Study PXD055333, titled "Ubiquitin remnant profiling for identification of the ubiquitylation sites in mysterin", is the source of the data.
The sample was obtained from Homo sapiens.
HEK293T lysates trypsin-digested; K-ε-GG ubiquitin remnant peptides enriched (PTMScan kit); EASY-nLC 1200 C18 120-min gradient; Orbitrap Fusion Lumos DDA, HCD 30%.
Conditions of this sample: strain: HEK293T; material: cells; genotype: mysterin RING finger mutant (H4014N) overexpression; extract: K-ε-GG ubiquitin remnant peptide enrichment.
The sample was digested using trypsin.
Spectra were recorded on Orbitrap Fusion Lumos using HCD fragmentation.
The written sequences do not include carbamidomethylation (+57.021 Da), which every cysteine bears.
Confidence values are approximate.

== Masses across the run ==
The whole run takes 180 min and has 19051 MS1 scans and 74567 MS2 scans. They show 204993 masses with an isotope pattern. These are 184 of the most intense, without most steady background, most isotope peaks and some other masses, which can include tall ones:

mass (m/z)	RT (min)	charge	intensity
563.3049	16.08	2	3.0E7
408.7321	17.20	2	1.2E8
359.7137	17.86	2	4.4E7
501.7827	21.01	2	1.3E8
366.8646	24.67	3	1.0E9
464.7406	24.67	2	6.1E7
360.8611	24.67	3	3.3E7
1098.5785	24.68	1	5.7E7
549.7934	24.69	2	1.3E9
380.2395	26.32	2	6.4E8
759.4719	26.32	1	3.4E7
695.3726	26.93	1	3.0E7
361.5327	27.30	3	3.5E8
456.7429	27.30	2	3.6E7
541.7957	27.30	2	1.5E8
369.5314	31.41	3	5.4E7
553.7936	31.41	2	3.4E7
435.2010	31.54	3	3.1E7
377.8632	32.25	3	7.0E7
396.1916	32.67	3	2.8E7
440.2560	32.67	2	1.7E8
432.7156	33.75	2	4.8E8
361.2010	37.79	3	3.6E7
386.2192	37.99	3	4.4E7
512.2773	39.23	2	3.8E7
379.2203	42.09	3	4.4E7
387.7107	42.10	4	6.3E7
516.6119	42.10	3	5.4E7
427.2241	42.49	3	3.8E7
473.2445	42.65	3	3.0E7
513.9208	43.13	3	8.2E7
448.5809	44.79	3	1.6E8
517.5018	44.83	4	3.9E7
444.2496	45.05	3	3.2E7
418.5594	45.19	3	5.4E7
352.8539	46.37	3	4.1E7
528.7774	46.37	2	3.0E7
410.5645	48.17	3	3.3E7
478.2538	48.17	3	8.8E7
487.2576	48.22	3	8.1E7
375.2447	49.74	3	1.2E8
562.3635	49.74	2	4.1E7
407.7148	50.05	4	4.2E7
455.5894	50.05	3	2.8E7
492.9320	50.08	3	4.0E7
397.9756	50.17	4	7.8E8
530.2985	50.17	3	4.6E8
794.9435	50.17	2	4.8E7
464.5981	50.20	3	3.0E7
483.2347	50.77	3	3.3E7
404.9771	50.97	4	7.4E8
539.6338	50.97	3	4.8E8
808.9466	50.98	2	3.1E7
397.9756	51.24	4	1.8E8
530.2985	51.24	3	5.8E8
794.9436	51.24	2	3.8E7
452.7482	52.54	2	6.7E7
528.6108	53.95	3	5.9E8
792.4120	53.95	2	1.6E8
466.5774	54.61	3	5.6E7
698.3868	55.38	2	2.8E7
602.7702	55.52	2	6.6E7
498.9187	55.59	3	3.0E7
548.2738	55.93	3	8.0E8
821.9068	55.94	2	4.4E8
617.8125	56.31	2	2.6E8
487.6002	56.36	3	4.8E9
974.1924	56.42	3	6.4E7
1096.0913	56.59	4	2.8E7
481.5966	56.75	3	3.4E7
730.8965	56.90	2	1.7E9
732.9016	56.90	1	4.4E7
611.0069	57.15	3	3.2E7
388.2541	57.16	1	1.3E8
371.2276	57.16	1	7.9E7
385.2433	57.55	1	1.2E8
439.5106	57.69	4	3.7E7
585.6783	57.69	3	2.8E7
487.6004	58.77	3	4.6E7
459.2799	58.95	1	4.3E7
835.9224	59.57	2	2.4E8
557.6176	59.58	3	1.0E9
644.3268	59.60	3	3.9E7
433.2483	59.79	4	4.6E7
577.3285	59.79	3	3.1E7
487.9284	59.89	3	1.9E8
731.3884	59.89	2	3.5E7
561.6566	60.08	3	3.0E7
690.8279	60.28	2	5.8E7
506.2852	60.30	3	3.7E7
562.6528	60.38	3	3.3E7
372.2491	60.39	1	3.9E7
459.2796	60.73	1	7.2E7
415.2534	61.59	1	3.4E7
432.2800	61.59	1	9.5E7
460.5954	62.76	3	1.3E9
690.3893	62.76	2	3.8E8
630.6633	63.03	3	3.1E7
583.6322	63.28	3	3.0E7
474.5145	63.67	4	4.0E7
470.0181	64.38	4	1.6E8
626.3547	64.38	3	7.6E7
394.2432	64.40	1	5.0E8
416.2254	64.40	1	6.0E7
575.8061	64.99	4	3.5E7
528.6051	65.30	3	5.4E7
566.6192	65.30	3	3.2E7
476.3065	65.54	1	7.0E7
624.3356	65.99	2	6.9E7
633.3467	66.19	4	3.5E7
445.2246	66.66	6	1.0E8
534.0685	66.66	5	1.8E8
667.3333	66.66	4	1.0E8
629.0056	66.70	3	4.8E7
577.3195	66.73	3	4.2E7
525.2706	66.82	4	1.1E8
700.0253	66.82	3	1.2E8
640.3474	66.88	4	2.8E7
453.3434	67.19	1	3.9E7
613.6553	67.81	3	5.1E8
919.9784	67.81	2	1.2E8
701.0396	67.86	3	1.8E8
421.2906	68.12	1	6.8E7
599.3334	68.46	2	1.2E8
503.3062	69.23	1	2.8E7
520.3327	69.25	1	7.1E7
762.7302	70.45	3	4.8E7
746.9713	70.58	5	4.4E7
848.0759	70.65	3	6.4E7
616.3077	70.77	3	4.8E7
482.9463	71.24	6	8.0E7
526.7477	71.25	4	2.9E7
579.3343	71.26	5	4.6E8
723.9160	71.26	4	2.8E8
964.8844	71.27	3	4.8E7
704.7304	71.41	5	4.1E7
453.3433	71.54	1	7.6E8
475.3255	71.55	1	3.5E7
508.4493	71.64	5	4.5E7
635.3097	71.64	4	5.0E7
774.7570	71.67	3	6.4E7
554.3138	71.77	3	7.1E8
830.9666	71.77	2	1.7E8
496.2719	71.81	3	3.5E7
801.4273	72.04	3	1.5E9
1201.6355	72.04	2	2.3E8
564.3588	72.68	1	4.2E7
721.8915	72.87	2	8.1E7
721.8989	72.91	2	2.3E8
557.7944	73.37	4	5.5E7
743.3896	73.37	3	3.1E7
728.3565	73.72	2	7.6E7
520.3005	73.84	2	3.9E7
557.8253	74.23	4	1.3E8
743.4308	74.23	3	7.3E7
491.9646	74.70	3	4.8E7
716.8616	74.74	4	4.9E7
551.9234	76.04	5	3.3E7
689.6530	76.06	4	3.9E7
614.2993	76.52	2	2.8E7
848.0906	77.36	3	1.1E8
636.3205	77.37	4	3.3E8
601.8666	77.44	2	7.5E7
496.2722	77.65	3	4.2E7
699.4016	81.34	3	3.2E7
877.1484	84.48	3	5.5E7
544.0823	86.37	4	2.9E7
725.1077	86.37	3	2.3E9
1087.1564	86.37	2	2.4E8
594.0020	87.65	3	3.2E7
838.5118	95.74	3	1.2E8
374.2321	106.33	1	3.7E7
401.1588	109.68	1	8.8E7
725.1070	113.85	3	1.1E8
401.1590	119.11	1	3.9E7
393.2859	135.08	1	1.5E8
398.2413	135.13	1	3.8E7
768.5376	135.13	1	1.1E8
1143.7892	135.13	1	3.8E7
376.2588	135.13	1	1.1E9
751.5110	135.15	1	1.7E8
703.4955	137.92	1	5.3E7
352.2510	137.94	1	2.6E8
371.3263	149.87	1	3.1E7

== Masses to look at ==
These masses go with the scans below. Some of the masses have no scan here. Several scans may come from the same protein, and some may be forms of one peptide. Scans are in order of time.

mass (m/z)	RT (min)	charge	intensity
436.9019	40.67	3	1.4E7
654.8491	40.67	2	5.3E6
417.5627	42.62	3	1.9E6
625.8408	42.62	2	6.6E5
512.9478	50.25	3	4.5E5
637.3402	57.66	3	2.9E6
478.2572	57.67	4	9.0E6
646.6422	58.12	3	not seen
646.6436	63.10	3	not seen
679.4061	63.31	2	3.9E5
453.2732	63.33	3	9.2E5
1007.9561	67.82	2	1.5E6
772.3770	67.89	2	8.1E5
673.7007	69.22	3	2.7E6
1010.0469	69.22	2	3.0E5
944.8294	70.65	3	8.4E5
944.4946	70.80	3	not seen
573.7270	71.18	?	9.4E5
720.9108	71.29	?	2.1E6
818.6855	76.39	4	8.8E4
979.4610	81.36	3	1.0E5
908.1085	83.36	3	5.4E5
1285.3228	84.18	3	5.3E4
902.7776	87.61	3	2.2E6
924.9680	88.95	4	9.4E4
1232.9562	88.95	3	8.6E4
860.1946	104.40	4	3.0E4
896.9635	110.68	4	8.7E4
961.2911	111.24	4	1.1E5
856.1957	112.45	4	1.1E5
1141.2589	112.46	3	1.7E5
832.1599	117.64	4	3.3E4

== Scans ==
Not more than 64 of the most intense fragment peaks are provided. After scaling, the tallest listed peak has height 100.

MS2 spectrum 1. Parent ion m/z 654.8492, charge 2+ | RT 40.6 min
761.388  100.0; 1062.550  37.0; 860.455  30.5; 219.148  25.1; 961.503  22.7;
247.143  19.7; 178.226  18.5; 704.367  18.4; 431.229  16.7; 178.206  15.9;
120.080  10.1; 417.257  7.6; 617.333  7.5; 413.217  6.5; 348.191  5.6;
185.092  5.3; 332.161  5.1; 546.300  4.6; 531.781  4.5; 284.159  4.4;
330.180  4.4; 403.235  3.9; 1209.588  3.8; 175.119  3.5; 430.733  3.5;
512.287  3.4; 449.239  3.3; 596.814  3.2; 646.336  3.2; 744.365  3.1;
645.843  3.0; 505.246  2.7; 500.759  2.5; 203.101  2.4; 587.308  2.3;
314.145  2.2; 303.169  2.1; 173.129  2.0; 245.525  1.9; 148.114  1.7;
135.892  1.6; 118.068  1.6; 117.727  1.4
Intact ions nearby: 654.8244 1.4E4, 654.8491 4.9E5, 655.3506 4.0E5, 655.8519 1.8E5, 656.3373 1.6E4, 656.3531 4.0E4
Assigned peaks: 175.119 y1, 417.257 y2, 546.300 y3, 617.333 y4, 704.367 y5, 761.388 y6, 860.455 y7, 430.733 y7++, 961.503 y8, 1062.550 y9, 531.781 y9++, 247.143 b2, 348.191 b3, 449.239 b4, 744.365 y6-NH3, 330.180 b3-H2O, 431.229 b4-H2O, 219.148 a2, 645.843 p-H2O++, 646.336 p-NH3++, 185.092 TT-H2O internal, 203.101 TT internal, 120.080 immonium F
Assignment: VFTTVGSAEK(+114.04)R (secure, 99%)
Source protein: Fatty acid synthase (FASN, P49327)

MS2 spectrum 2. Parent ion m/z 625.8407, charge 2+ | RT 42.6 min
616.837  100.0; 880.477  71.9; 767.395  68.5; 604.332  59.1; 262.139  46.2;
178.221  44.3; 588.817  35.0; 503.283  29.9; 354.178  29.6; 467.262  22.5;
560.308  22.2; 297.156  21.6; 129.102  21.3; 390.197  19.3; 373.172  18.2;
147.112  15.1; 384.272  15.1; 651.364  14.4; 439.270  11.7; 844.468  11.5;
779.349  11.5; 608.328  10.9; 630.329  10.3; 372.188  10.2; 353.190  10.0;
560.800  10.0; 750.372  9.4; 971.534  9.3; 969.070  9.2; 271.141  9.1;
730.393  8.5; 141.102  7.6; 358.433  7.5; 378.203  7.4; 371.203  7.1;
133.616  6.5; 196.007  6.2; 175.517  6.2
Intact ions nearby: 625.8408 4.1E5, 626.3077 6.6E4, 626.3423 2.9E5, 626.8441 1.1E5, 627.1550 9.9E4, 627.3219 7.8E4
Assigned peaks: 147.112 y1, 262.139 y2, 390.197 y3, 503.283 y4, 604.332 y5, 767.395 y6, 880.477 y7, 371.203 b2, 129.102 y1-H2O, 372.188 y3-H2O, 373.172 y3-NH3, 750.372 y6-NH3, 353.190 b2-H2O, 354.178 b2-NH3, 467.262 b3-NH3, 630.329 b4-NH3, 730.393 b5-H2O, 844.468 b6-NH3, 971.534 b7-H2O, 616.837 p-H2O++, 378.203 LYT internal
Assignment: QK(+114.04)LYTLQDK (secure, 99%)
Source protein: Fatty acid synthase (FASN, P49327)

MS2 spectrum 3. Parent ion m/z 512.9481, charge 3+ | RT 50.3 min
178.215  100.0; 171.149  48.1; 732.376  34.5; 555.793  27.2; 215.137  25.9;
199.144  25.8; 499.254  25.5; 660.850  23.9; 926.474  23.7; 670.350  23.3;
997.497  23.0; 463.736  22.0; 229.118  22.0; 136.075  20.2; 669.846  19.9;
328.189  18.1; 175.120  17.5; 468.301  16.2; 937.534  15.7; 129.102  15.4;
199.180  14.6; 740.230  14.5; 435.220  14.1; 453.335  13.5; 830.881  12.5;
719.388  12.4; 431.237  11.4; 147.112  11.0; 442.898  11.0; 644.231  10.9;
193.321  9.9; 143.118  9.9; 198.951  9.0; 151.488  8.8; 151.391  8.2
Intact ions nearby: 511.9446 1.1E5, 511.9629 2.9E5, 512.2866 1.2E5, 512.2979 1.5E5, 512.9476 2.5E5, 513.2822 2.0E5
Assigned peaks: 175.120 y1, 732.376 y6, 435.220 y7++, 926.474 y8, 463.736 y8++, 997.497 y9, 499.254 y9++, 555.793 y10++, 669.846 y12++, 719.388 y13++, 199.144 b2, 328.189 b3, 660.850 y12-H2O++, 171.149 a2, 229.118 VE internal, 136.075 immonium Y, 670.350 y12++ isotope
Assignment: VVEVLAGHGHLYSR (secure, 99%)
Source protein: Fatty acid synthase (FASN, P49327)

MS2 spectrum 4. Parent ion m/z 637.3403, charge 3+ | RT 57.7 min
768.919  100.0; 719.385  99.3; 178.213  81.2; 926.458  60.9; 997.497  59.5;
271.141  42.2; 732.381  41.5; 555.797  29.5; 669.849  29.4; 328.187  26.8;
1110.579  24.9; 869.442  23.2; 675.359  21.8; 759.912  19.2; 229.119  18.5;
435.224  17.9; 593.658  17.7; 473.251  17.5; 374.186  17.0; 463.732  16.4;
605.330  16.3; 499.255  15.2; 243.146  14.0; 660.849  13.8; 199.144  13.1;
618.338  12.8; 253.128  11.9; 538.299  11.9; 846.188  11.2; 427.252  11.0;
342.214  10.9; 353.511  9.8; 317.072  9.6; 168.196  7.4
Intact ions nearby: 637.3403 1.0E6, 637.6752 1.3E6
Relative to scan 3, this peptide measures about 373.18 Da heavier. Shared peaks include scan 3's y7++, y8, y8++, y9, y9++, y10++, y12++ and y13++.
Assigned peaks: 538.299 y4, 675.359 y5, 732.381 y6, 869.442 y7, 435.224 y7++, 926.458 y8, 463.732 y8++, 997.497 y9, 499.255 y9++, 1110.579 y10, 555.797 y10++, 605.330 y11++, 669.849 y12++, 719.385 y13++, 768.919 y14++, 593.658 y15+++, 374.186 b2, 473.251 b3, 618.338 b11++, 660.849 y12-H2O++, 759.912 y14-H2O++, 199.144 VV internal, 229.119 VE internal, 328.187 VVE internal, 342.214 K(+114.04)V internal
Assignment: MK(+114.04)VVEVLAGHGHLYSR (secure, 99%)
Source protein: Fatty acid synthase (FASN, P49327)

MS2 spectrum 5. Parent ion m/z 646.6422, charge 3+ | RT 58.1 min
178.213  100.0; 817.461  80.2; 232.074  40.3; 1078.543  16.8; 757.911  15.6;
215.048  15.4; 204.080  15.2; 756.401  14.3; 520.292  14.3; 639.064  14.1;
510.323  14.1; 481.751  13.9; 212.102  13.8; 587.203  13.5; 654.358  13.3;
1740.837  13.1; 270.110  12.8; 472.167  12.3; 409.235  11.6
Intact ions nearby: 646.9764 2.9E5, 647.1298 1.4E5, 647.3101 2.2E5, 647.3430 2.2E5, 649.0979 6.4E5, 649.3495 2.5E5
Assigned peaks: 520.292 y3, 817.461 y6, 409.235 y6++, 1078.543 y8, 232.074 b2, 204.080 a2
Assignment: ACLDTAVENM(+15.99)PSLK(+114.04)MK (probable, 85%)
Source protein: Fatty acid synthase (FASN, P49327)

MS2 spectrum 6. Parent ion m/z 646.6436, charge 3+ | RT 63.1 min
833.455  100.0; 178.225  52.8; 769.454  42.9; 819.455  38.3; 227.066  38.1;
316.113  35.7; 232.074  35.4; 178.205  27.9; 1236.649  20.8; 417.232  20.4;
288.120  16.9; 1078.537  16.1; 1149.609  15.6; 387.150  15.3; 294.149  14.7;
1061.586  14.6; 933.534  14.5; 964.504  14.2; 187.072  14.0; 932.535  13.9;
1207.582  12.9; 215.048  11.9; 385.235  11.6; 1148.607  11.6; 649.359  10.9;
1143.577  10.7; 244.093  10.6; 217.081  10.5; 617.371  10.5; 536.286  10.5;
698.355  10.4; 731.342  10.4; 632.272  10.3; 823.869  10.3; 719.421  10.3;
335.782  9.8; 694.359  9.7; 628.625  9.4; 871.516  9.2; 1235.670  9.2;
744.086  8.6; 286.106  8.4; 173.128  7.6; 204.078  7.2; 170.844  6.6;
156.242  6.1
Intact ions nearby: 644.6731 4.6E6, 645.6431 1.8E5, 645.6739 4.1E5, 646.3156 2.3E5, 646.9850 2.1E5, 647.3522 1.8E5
Assigned peaks: 294.149 y2, 536.286 y3, 833.455 y6, 417.232 y6++, 964.504 y7, 1078.537 y8, 1207.582 y9, 232.074 b2, 632.272 b6, 731.342 b7, 769.454 y6-CH4SO, 385.235 y6-CH4SO++, 1143.577 y9-CH4SO, 204.078 a2, 288.120 DTA internal
Assignment: ACLDTAVENMPSLK(+114.04)M(+15.99)K (secure, 99%)
Source protein: Fatty acid synthase (FASN, P49327)

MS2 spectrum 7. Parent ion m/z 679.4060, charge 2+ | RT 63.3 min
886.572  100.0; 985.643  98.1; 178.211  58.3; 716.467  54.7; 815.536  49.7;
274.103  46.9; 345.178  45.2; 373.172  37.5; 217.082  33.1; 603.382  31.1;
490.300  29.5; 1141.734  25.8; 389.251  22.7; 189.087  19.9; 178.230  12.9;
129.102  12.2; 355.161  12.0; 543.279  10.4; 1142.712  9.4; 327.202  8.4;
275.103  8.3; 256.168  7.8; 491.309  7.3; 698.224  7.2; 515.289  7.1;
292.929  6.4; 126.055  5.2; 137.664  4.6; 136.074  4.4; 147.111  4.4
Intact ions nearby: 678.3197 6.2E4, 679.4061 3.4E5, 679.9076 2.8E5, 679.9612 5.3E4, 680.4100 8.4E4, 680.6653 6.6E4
Assigned peaks: 147.111 y1, 389.251 y2, 490.300 y3, 603.382 y4, 716.467 y5, 815.536 y6, 886.572 y7, 985.643 y8, 1141.734 y10, 217.082 b2, 274.103 b3, 373.172 b4, 543.279 b6, 129.102 y1-H2O, 355.161 b4-H2O, 189.087 a2, 345.178 a4, 256.168 GVV internal, 327.202 GVVA internal
Assignment: SEGVVAVLLTK(+114.04)K (secure, 99%)
Source protein: Fatty acid synthase (FASN, P49327)

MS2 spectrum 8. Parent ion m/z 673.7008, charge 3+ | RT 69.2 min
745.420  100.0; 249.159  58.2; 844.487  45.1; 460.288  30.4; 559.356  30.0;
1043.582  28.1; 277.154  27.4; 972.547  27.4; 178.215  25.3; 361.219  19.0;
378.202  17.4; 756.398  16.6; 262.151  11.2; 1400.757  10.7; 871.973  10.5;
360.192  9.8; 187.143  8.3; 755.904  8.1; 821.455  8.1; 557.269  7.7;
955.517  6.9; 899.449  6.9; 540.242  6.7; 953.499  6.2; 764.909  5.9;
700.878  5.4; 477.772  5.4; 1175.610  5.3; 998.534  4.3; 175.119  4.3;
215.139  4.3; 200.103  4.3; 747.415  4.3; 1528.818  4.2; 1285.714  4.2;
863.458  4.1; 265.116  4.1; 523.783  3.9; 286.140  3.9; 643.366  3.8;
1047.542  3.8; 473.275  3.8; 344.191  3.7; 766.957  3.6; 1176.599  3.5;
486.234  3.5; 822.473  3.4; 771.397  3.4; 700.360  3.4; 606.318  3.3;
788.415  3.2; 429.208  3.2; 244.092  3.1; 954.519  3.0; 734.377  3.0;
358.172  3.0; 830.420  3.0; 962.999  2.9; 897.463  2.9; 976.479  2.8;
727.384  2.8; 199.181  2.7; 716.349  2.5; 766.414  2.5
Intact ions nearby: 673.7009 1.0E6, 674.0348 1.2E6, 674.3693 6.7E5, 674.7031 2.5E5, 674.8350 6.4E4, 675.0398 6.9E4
Assigned peaks: 175.119 y1, 262.151 y2, 361.219 y3, 460.288 y4, 559.356 y5, 745.420 y7, 844.487 y8, 972.547 y9, 1043.582 y10, 1285.714 y11, 643.366 y11++, 1400.757 y12, 700.878 y12++, 1528.818 y13, 764.909 y13++, 821.455 y14++, 871.973 y15++, 953.499 y16++, 277.154 b2, 378.202 b3, 734.377 b6, 1047.542 b8, 1175.610 b9, 344.191 y3-NH3, 955.517 y9-NH3, 477.772 y9-H2O++, 755.904 y13-H2O++, 756.398 y13-NH3++, 863.458 y15-NH3++, 360.192 b3-H2O, 473.275 b4-H2O, 771.397 b13-H2O++, 249.159 a2, 187.143 TL-CO internal, 200.103 AQ internal, 215.139 TL internal, 244.092 QD internal, 265.116 YT internal, 286.140 VAD internal, 358.172 DK(+114.04) internal, 429.208 DK(+114.04)A internal, 486.234 QDK(+114.04) internal, 557.269 QDK(+114.04)A internal
Assignment: LYTLQDK(+114.04)AQVADVVVSR (secure, 99%)
Source protein: Fatty acid synthase (FASN, P49327)

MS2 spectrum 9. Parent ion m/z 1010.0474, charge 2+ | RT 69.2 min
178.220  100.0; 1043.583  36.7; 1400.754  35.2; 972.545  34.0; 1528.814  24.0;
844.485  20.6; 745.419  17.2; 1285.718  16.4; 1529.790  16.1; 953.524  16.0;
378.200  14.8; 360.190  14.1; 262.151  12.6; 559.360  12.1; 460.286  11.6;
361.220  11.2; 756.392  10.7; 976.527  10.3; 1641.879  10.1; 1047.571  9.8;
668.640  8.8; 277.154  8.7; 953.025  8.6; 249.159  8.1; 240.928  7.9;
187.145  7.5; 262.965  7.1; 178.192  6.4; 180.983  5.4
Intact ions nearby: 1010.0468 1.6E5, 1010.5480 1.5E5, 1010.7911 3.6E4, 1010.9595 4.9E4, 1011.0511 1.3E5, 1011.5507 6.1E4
The same neutral mass as scan 8, at another charge and at about the same time. The peaks in common include that scan's y5, y7, y8, y9, y10, y11, y12 and y13.
Assigned peaks: 262.151 y2, 361.220 y3, 460.286 y4, 559.360 y5, 745.419 y7, 844.485 y8, 972.545 y9, 1043.583 y10, 1285.718 y11, 1400.754 y12, 1528.814 y13, 1641.879 y14, 277.154 b2, 378.200 b3, 756.392 y13-NH3++, 360.190 b3-H2O, 249.159 a2
Assignment: LYTLQDK(+114.04)AQVADVVVSR (secure, 99%)
Source protein: Fatty acid synthase (FASN, P49327)

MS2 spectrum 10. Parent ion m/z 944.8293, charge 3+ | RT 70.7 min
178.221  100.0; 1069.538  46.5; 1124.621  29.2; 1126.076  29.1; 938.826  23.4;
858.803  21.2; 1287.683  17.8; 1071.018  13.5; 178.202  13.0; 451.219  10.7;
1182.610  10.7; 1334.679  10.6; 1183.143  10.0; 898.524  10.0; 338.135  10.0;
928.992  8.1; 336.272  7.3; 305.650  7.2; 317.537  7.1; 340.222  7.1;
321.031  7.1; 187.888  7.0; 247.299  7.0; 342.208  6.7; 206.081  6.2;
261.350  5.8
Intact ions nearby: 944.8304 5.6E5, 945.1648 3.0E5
Assigned peaks: 898.524 y10, 1124.621 y12, 1069.538 y21++, 1126.076 y22++, 1182.610 y23++, 1287.683 y25++, 338.135 b3-NH3, 451.219 b4-NH3, 1334.679 b26-NH3++, 938.826 p-NH3+++
Assignment: QEPLLIGSTK(+114.04)SNMGHPEPASGLAALAK at M+1 (uncertain, 60%)
Source protein: Fatty acid synthase (FASN, P49327), if the peptide is right

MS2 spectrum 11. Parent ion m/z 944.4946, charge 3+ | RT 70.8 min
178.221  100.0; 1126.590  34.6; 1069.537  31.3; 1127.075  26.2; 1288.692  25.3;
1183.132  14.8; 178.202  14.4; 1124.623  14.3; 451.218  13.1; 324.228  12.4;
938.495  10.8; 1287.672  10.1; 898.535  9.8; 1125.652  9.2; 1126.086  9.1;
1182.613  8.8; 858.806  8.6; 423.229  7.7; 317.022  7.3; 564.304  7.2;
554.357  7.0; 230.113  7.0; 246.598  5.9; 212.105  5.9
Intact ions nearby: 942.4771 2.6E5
Assigned peaks: 898.535 y10, 1124.623 y12, 1069.537 y21++, 1126.086 y22++, 1182.613 y23++, 1287.672 y25++, 451.218 b4-NH3, 564.304 b5-NH3, 230.113 a2, 938.495 p-H2O+++, 324.228 PLL internal
Assignment: QEPLLIGSTK(+114.04)SNMGHPEPASGLAALAK (uncertain, 60%)
Source protein: Fatty acid synthase (FASN, P49327), if the peptide is right

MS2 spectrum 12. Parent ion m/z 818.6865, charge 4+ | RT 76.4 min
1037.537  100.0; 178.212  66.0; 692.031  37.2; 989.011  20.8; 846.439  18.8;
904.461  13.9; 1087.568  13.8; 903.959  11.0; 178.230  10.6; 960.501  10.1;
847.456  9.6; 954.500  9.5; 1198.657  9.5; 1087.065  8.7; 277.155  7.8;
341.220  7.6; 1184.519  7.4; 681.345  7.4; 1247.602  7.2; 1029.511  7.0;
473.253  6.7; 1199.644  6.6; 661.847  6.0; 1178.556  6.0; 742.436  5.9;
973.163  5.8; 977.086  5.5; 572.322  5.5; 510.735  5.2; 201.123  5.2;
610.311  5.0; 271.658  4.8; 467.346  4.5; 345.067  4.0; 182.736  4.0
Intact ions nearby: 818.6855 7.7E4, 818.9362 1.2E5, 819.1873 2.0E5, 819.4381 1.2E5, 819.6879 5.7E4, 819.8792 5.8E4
Assigned peaks: 954.500 y8, 661.847 y11++, 846.439 y15++, 903.959 y16++, 960.501 y17++, 989.011 y18++, 1037.537 y19++, 692.031 y19+++, 1087.065 y20++, 201.123 b2, 1198.657 b10, 473.253 K(+114.04)MV internal, 572.322 K(+114.04)MVV internal, 904.461 y16++ isotope, 1087.568 y20++ isotope
Assignment: VTQQGLK(+114.04)MVVPGLDGAQIPRDPSQQELPR (probable, 90%)
Source protein: Fatty acid synthase (FASN, P49327)

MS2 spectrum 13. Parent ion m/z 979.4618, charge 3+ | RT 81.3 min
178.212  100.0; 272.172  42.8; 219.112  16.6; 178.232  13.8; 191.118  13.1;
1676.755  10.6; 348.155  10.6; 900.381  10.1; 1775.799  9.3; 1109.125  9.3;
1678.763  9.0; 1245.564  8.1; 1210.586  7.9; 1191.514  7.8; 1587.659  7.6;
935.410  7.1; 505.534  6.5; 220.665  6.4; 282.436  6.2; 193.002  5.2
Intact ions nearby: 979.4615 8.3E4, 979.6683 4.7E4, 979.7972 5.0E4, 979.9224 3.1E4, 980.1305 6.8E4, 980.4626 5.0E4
Assigned peaks: 272.172 y2, 900.381 y7, 1191.514 y9, 1676.755 y13, 1775.799 y14, 1245.564 y21++, 219.112 b2, 348.155 b3, 191.118 a2
Assignment: AFEVSEN(+0.98)GNLVVSGK(+114.04)VYQWDDPDPR (favoured, 70%) or AFEVSENGN(+0.98)LVVSGK(+114.04)VYQWDDPDPR (outside chance, 15%)
Source protein: Fatty acid synthase (FASN, P49327)

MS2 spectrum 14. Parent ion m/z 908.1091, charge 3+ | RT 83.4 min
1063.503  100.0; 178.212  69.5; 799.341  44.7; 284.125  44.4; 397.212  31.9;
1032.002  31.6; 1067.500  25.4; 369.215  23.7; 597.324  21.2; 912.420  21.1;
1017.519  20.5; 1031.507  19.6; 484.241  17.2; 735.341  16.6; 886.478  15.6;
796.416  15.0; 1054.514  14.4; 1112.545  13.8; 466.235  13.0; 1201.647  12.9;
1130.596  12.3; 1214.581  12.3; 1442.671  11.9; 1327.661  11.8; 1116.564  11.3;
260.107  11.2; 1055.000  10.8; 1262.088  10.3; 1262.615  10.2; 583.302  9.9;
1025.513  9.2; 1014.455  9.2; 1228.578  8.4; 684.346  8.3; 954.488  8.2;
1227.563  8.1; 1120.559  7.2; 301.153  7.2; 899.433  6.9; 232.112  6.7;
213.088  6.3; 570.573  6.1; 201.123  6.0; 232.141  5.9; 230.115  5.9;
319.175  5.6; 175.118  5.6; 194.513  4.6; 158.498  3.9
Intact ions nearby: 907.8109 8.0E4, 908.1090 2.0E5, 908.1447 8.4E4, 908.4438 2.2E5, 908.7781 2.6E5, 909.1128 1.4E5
Assigned peaks: 175.118 y1, 232.141 y2, 319.175 y3, 466.235 y4, 799.341 y7, 912.420 y8, 1025.513 y9, 1112.545 y10, 1227.563 y11, 1442.671 y13, 1063.503 y18++, 201.123 b2, 484.241 b5, 597.324 b6, 684.346 b12++, 735.341 y7-CH4SO, 1031.507 y18-CH4SO++, 1054.514 y18-H2O++, 1055.000 y18-NH3++, 284.125 PDA internal, 583.302 PGK(+114.04)W internal, 1032.002 y18-CH4SO++ isotope
Assignment: LSPDAIPGK(+114.04)WTSQDSLLGM(+15.99)EFSGR (secure, 99%)
Source protein: Fatty acid synthase (FASN, P49327)

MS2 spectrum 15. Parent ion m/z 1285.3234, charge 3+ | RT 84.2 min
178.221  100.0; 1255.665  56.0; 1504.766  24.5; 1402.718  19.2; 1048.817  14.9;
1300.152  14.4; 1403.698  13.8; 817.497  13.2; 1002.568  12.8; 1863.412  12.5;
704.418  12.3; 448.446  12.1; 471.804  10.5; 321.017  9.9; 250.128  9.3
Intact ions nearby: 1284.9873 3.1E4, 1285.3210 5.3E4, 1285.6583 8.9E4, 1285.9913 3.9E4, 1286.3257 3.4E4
Assigned peaks: 1255.665 y11, 1402.718 y12, 704.418 b6, 817.497 b7, 1002.568 b9
Assignment: RVYATILNAGTNTDGFK(+114.04)EQGVTFPSGDIQEQLIR at M+1 (uncertain, 60%)
Source protein: Fatty acid synthase (FASN, P49327), if the peptide is right

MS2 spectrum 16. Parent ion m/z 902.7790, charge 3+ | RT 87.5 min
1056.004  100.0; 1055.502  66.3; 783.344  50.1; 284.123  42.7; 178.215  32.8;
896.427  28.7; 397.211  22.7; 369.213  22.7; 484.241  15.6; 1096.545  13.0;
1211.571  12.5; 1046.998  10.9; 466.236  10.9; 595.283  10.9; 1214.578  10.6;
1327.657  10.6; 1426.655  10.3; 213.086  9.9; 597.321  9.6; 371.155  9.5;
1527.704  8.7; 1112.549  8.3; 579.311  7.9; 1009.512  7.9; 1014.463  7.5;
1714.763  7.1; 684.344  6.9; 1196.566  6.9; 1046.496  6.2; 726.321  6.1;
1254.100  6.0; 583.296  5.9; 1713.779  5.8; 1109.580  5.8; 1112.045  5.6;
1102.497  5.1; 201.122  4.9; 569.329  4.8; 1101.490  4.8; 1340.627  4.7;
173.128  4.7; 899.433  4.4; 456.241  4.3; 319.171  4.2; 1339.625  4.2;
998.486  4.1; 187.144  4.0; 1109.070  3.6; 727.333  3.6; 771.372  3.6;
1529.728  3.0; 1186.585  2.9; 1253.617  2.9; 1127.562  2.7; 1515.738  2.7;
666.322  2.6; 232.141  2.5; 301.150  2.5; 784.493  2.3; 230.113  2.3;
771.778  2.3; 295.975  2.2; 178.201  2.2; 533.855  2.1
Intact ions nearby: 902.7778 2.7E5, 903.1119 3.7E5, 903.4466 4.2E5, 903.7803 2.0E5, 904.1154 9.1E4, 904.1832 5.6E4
Against scan 14, this peptide measures about 15.99 Da lighter. Recurring here: that scan's b2, b5, b6, b12++, y2, y3 and y4. Shifted by that mass: scan 14's y7 to 783.344, y8 to 896.427, y9 to 1009.512, y10 to 1096.545, y11 to 1211.571.
Assigned peaks: 232.141 y2, 319.171 y3, 466.236 y4, 595.283 y5, 726.321 y6, 783.344 y7, 896.427 y8, 1009.512 y9, 1096.545 y10, 1211.571 y11, 1339.625 y12, 1426.655 y13, 1527.704 y14, 1713.779 y15, 1055.502 y18++, 1112.045 y19++, 1253.617 y22++, 201.122 b2, 484.241 b5, 597.321 b6, 684.344 b12++, 1046.496 y18-H2O++, 1046.998 y18-NH3++, 1196.566 y21-NH3++, 579.311 b6-H2O, 173.128 a2, 456.241 a5, 569.329 a6, 213.086 PD internal, 284.123 PDA internal, 371.155 SPDA internal, 583.296 PGK(+114.04)W internal, 771.372 PGK(+114.04)WTS internal, 1056.004 y18++ isotope, 1112.549 y19++ isotope, 1340.627 y12 isotope
Assignment: LSPDAIPGK(+114.04)WTSQDSLLGMEFSGR (secure, 99%)
Source protein: Fatty acid synthase (FASN, P49327)

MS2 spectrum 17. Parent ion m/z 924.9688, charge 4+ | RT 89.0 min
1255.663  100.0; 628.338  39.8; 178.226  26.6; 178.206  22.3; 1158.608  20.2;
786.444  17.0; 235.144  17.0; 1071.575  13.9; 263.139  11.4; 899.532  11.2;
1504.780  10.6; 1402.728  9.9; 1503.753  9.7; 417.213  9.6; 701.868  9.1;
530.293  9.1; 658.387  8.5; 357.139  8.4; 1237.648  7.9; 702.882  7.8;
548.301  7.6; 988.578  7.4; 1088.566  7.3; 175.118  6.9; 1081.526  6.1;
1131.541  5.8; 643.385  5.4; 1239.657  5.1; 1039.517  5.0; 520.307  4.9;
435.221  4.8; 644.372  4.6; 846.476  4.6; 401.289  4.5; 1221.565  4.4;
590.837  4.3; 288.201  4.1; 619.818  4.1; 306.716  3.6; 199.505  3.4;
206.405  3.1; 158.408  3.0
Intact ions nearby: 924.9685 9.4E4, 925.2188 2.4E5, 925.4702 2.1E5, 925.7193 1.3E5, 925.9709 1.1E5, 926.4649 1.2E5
Assigned peaks: 175.118 y1, 288.201 y2, 401.289 y3, 658.387 y5, 786.444 y6, 899.532 y7, 1071.575 y9, 1158.608 y10, 1255.663 y11, 628.338 y11++, 1402.728 y12, 701.868 y12++, 263.139 b2, 435.221 b4, 548.301 b5, 846.476 b8, 1237.648 y11-H2O, 619.818 y11-NH3++, 417.213 b4-H2O, 530.293 b5-H2O, 643.385 b6-H2O, 235.144 a2, 357.139 PSGD internal
Assignment: VYATILNAGTNTDGFK(+114.04)EQGVTFPSGDIQEQLIR (probable, 90%)
Source protein: Fatty acid synthase (FASN, P49327)

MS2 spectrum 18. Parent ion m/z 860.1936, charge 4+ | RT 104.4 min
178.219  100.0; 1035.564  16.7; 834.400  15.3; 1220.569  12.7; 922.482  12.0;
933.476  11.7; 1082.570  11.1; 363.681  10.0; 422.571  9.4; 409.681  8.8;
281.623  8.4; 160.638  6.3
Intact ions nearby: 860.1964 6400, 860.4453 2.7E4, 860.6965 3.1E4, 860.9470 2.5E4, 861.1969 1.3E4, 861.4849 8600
Assigned peaks: 834.400 y7, 933.476 y8, 1220.569 y11, 922.482 b9, 1035.564 b10
Assignment: LPEDPLLSGLLDSPALK(+114.04)ACLDTAVENM(+15.99)PSLK (uncertain, 60%)
Source protein: Fatty acid synthase (FASN, P49327), if the peptide is right

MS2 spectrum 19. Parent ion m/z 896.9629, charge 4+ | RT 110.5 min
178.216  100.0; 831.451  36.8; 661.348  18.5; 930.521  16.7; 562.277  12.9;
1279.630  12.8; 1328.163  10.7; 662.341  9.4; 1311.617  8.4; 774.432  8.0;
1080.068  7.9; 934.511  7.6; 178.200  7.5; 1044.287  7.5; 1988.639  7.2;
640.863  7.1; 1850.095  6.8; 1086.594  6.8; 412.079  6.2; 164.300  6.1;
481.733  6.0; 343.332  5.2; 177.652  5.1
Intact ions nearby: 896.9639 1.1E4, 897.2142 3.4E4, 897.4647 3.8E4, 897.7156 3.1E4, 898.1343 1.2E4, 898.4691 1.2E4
Assigned peaks: 562.277 y4, 661.348 y5, 774.432 y6, 831.451 y7, 930.521 y8, 1086.594 y10, 1080.068 y19++, 1328.163 b24++
Assignment: GILADEDSSRPVWLK(+114.04)AINCATSGVVGLVNCLR (uncertain, 60%)
Source protein: Fatty acid synthase (FASN, P49327), if the peptide is right

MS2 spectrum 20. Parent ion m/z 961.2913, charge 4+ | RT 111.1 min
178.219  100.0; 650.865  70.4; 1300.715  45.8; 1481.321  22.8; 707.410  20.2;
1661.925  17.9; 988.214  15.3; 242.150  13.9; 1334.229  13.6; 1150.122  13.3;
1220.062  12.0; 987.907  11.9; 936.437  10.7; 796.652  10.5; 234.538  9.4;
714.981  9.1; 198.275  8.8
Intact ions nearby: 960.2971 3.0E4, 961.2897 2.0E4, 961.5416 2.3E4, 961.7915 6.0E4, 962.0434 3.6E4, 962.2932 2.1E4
Assigned peaks: 1300.715 y11, 650.865 y11++, 707.410 y12++, 1481.321 y26++, 242.150 b3, 1150.122 b22-NH3++
Assignment: ALGLGVEQLPVVFEDVVLHQATILPK(+114.04)TGTVSLEVR (uncertain, 60%)
Source protein: Fatty acid synthase (FASN, P49327), if the peptide is right

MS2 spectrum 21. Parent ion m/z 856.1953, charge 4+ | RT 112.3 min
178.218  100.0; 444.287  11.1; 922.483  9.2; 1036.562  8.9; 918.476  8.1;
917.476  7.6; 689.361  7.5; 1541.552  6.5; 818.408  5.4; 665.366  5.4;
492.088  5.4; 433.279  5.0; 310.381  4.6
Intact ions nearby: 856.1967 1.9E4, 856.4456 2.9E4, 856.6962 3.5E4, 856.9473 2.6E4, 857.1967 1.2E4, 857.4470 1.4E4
Assigned peaks: 444.287 y4, 689.361 y6, 818.408 y7, 917.476 y8, 922.483 b9, 918.476 y8 isotope
Assignment: LPEDPLLSGLLDSPALK(+114.04)ACLDTAVENMPSLK (uncertain, 60%)
Source protein: Fatty acid synthase (FASN, P49327), if the peptide is right

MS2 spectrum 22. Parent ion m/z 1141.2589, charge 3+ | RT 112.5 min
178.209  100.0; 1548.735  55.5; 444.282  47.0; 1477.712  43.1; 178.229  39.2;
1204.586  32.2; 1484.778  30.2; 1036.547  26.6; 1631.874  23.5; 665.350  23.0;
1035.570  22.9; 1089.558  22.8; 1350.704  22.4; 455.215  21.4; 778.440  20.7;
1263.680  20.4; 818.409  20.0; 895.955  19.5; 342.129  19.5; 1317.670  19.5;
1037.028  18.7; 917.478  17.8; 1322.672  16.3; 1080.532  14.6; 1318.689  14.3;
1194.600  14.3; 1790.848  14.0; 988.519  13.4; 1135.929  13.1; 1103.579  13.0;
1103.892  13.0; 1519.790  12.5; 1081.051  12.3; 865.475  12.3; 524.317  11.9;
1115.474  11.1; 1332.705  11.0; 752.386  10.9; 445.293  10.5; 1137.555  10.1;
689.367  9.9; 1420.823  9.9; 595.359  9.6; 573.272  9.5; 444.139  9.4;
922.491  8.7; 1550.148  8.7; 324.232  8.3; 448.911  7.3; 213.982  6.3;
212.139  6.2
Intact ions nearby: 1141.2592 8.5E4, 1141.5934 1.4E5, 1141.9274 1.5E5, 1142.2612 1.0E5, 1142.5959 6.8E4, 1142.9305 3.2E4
Assigned peaks: 444.282 y4, 689.367 y6, 818.409 y7, 917.478 y8, 988.519 y9, 1089.558 y10, 1204.586 y11, 1317.670 y12, 1477.712 y13, 1548.735 y14, 1790.848 y15, 895.955 y15++, 1036.547 y18++, 1137.555 y20++, 1322.672 y24++, 455.215 b4, 665.350 b6, 778.440 b7, 865.475 b8, 922.491 b9, 1035.570 b10, 1263.680 b12, 1350.704 b13, 1631.874 b16, 1332.705 b13-H2O, 342.129 PED internal, 524.317 PALK(+114.04) internal, 595.359 PALK(+114.04)A internal
Assignment: LPEDPLLSGLLDSPALK(+114.04)ACLDTAVENMPSLK (secure, 99%)
Source protein: Fatty acid synthase (FASN, P49327)

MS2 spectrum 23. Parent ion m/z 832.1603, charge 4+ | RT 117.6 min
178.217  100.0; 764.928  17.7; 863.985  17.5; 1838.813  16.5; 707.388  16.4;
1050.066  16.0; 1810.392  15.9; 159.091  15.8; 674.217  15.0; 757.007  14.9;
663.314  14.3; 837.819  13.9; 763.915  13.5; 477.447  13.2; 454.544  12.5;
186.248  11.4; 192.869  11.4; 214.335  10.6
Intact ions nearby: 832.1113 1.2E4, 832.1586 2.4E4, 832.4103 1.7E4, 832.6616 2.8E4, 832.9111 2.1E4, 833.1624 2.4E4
Assigned peaks: 707.388 y12++, 763.915 y13++, 863.985 y15++, 1050.066 y18++, 159.091 immonium W
Assignment: DNWVSFMDTMLQMSILGSAK(+114.04)HGLYLPTR (uncertain, 60%)
Source protein: Fatty acid synthase (FASN, P49327), if the peptide is right

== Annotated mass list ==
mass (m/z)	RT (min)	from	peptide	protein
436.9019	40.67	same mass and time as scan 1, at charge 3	VFTTVGSAEK(+114.04)R	FASN
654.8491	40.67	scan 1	VFTTVGSAEK(+114.04)R	FASN
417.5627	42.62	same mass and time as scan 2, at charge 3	QK(+114.04)LYTLQDK	FASN
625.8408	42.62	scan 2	QK(+114.04)LYTLQDK	FASN
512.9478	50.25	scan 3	VVEVLAGHGHLYSR	FASN
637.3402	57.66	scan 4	MK(+114.04)VVEVLAGHGHLYSR	FASN
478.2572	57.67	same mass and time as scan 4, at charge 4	MK(+114.04)VVEVLAGHGHLYSR	FASN
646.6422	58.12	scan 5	ACLDTAVENM(+15.99)PSLK(+114.04)MK	FASN
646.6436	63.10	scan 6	ACLDTAVENMPSLK(+114.04)M(+15.99)K	FASN
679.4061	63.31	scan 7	SEGVVAVLLTK(+114.04)K	FASN
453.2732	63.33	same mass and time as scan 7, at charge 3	SEGVVAVLLTK(+114.04)K	FASN
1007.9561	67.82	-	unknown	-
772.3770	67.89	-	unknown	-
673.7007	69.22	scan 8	LYTLQDK(+114.04)AQVADVVVSR	FASN
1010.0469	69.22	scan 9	LYTLQDK(+114.04)AQVADVVVSR	FASN
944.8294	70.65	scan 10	QEPLLIGSTK(+114.04)SNMGHPEPASGLAALAK at M+1 (uncertain)	FASN, if the peptide is right
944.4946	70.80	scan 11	QEPLLIGSTK(+114.04)SNMGHPEPASGLAALAK (uncertain)	FASN, if the peptide is right
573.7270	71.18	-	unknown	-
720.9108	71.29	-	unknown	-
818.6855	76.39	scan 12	VTQQGLK(+114.04)MVVPGLDGAQIPRDPSQQELPR	FASN
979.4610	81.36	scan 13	AFEVSEN(+0.98)GNLVVSGK(+114.04)VYQWDDPDPR (uncertain)	FASN
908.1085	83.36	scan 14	LSPDAIPGK(+114.04)WTSQDSLLGM(+15.99)EFSGR	FASN
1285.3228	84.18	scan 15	RVYATILNAGTNTDGFK(+114.04)EQGVTFPSGDIQEQLIR at M+1 (uncertain)	FASN, if the peptide is right
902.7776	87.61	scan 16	LSPDAIPGK(+114.04)WTSQDSLLGMEFSGR	FASN
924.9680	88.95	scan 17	VYATILNAGTNTDGFK(+114.04)EQGVTFPSGDIQEQLIR	FASN
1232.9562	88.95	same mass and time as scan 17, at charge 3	VYATILNAGTNTDGFK(+114.04)EQGVTFPSGDIQEQLIR	FASN
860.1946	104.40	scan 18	LPEDPLLSGLLDSPALK(+114.04)ACLDTAVENM(+15.99)PSLK (uncertain)	FASN, if the peptide is right
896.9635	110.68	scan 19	GILADEDSSRPVWLK(+114.04)AINCATSGVVGLVNCLR (uncertain)	FASN, if the peptide is right
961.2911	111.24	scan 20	ALGLGVEQLPVVFEDVVLHQATILPK(+114.04)TGTVSLEVR (uncertain)	FASN, if the peptide is right
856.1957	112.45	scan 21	LPEDPLLSGLLDSPALK(+114.04)ACLDTAVENMPSLK (uncertain)	FASN, if the peptide is right
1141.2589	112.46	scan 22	LPEDPLLSGLLDSPALK(+114.04)ACLDTAVENMPSLK	FASN
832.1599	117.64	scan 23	DNWVSFMDTMLQMSILGSAK(+114.04)HGLYLPTR (uncertain)	FASN, if the peptide is right

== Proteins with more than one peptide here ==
- Scans 1, 2, 3, 4, 5, 6, 7, 8, 9, 12, 13, 14, 16, 17 and 22: 12 peptides of Fatty acid synthase (FASN, P49327). These scans cover residues 225-236, 242-274, 943-967, 1064-1082, 1152-1180, 1209-1255, 1583-1606 and 1695-1705 of its 2511 residues. Scans 10, 11, 15, 18, 19, 20, 21 and 23 may belong here too.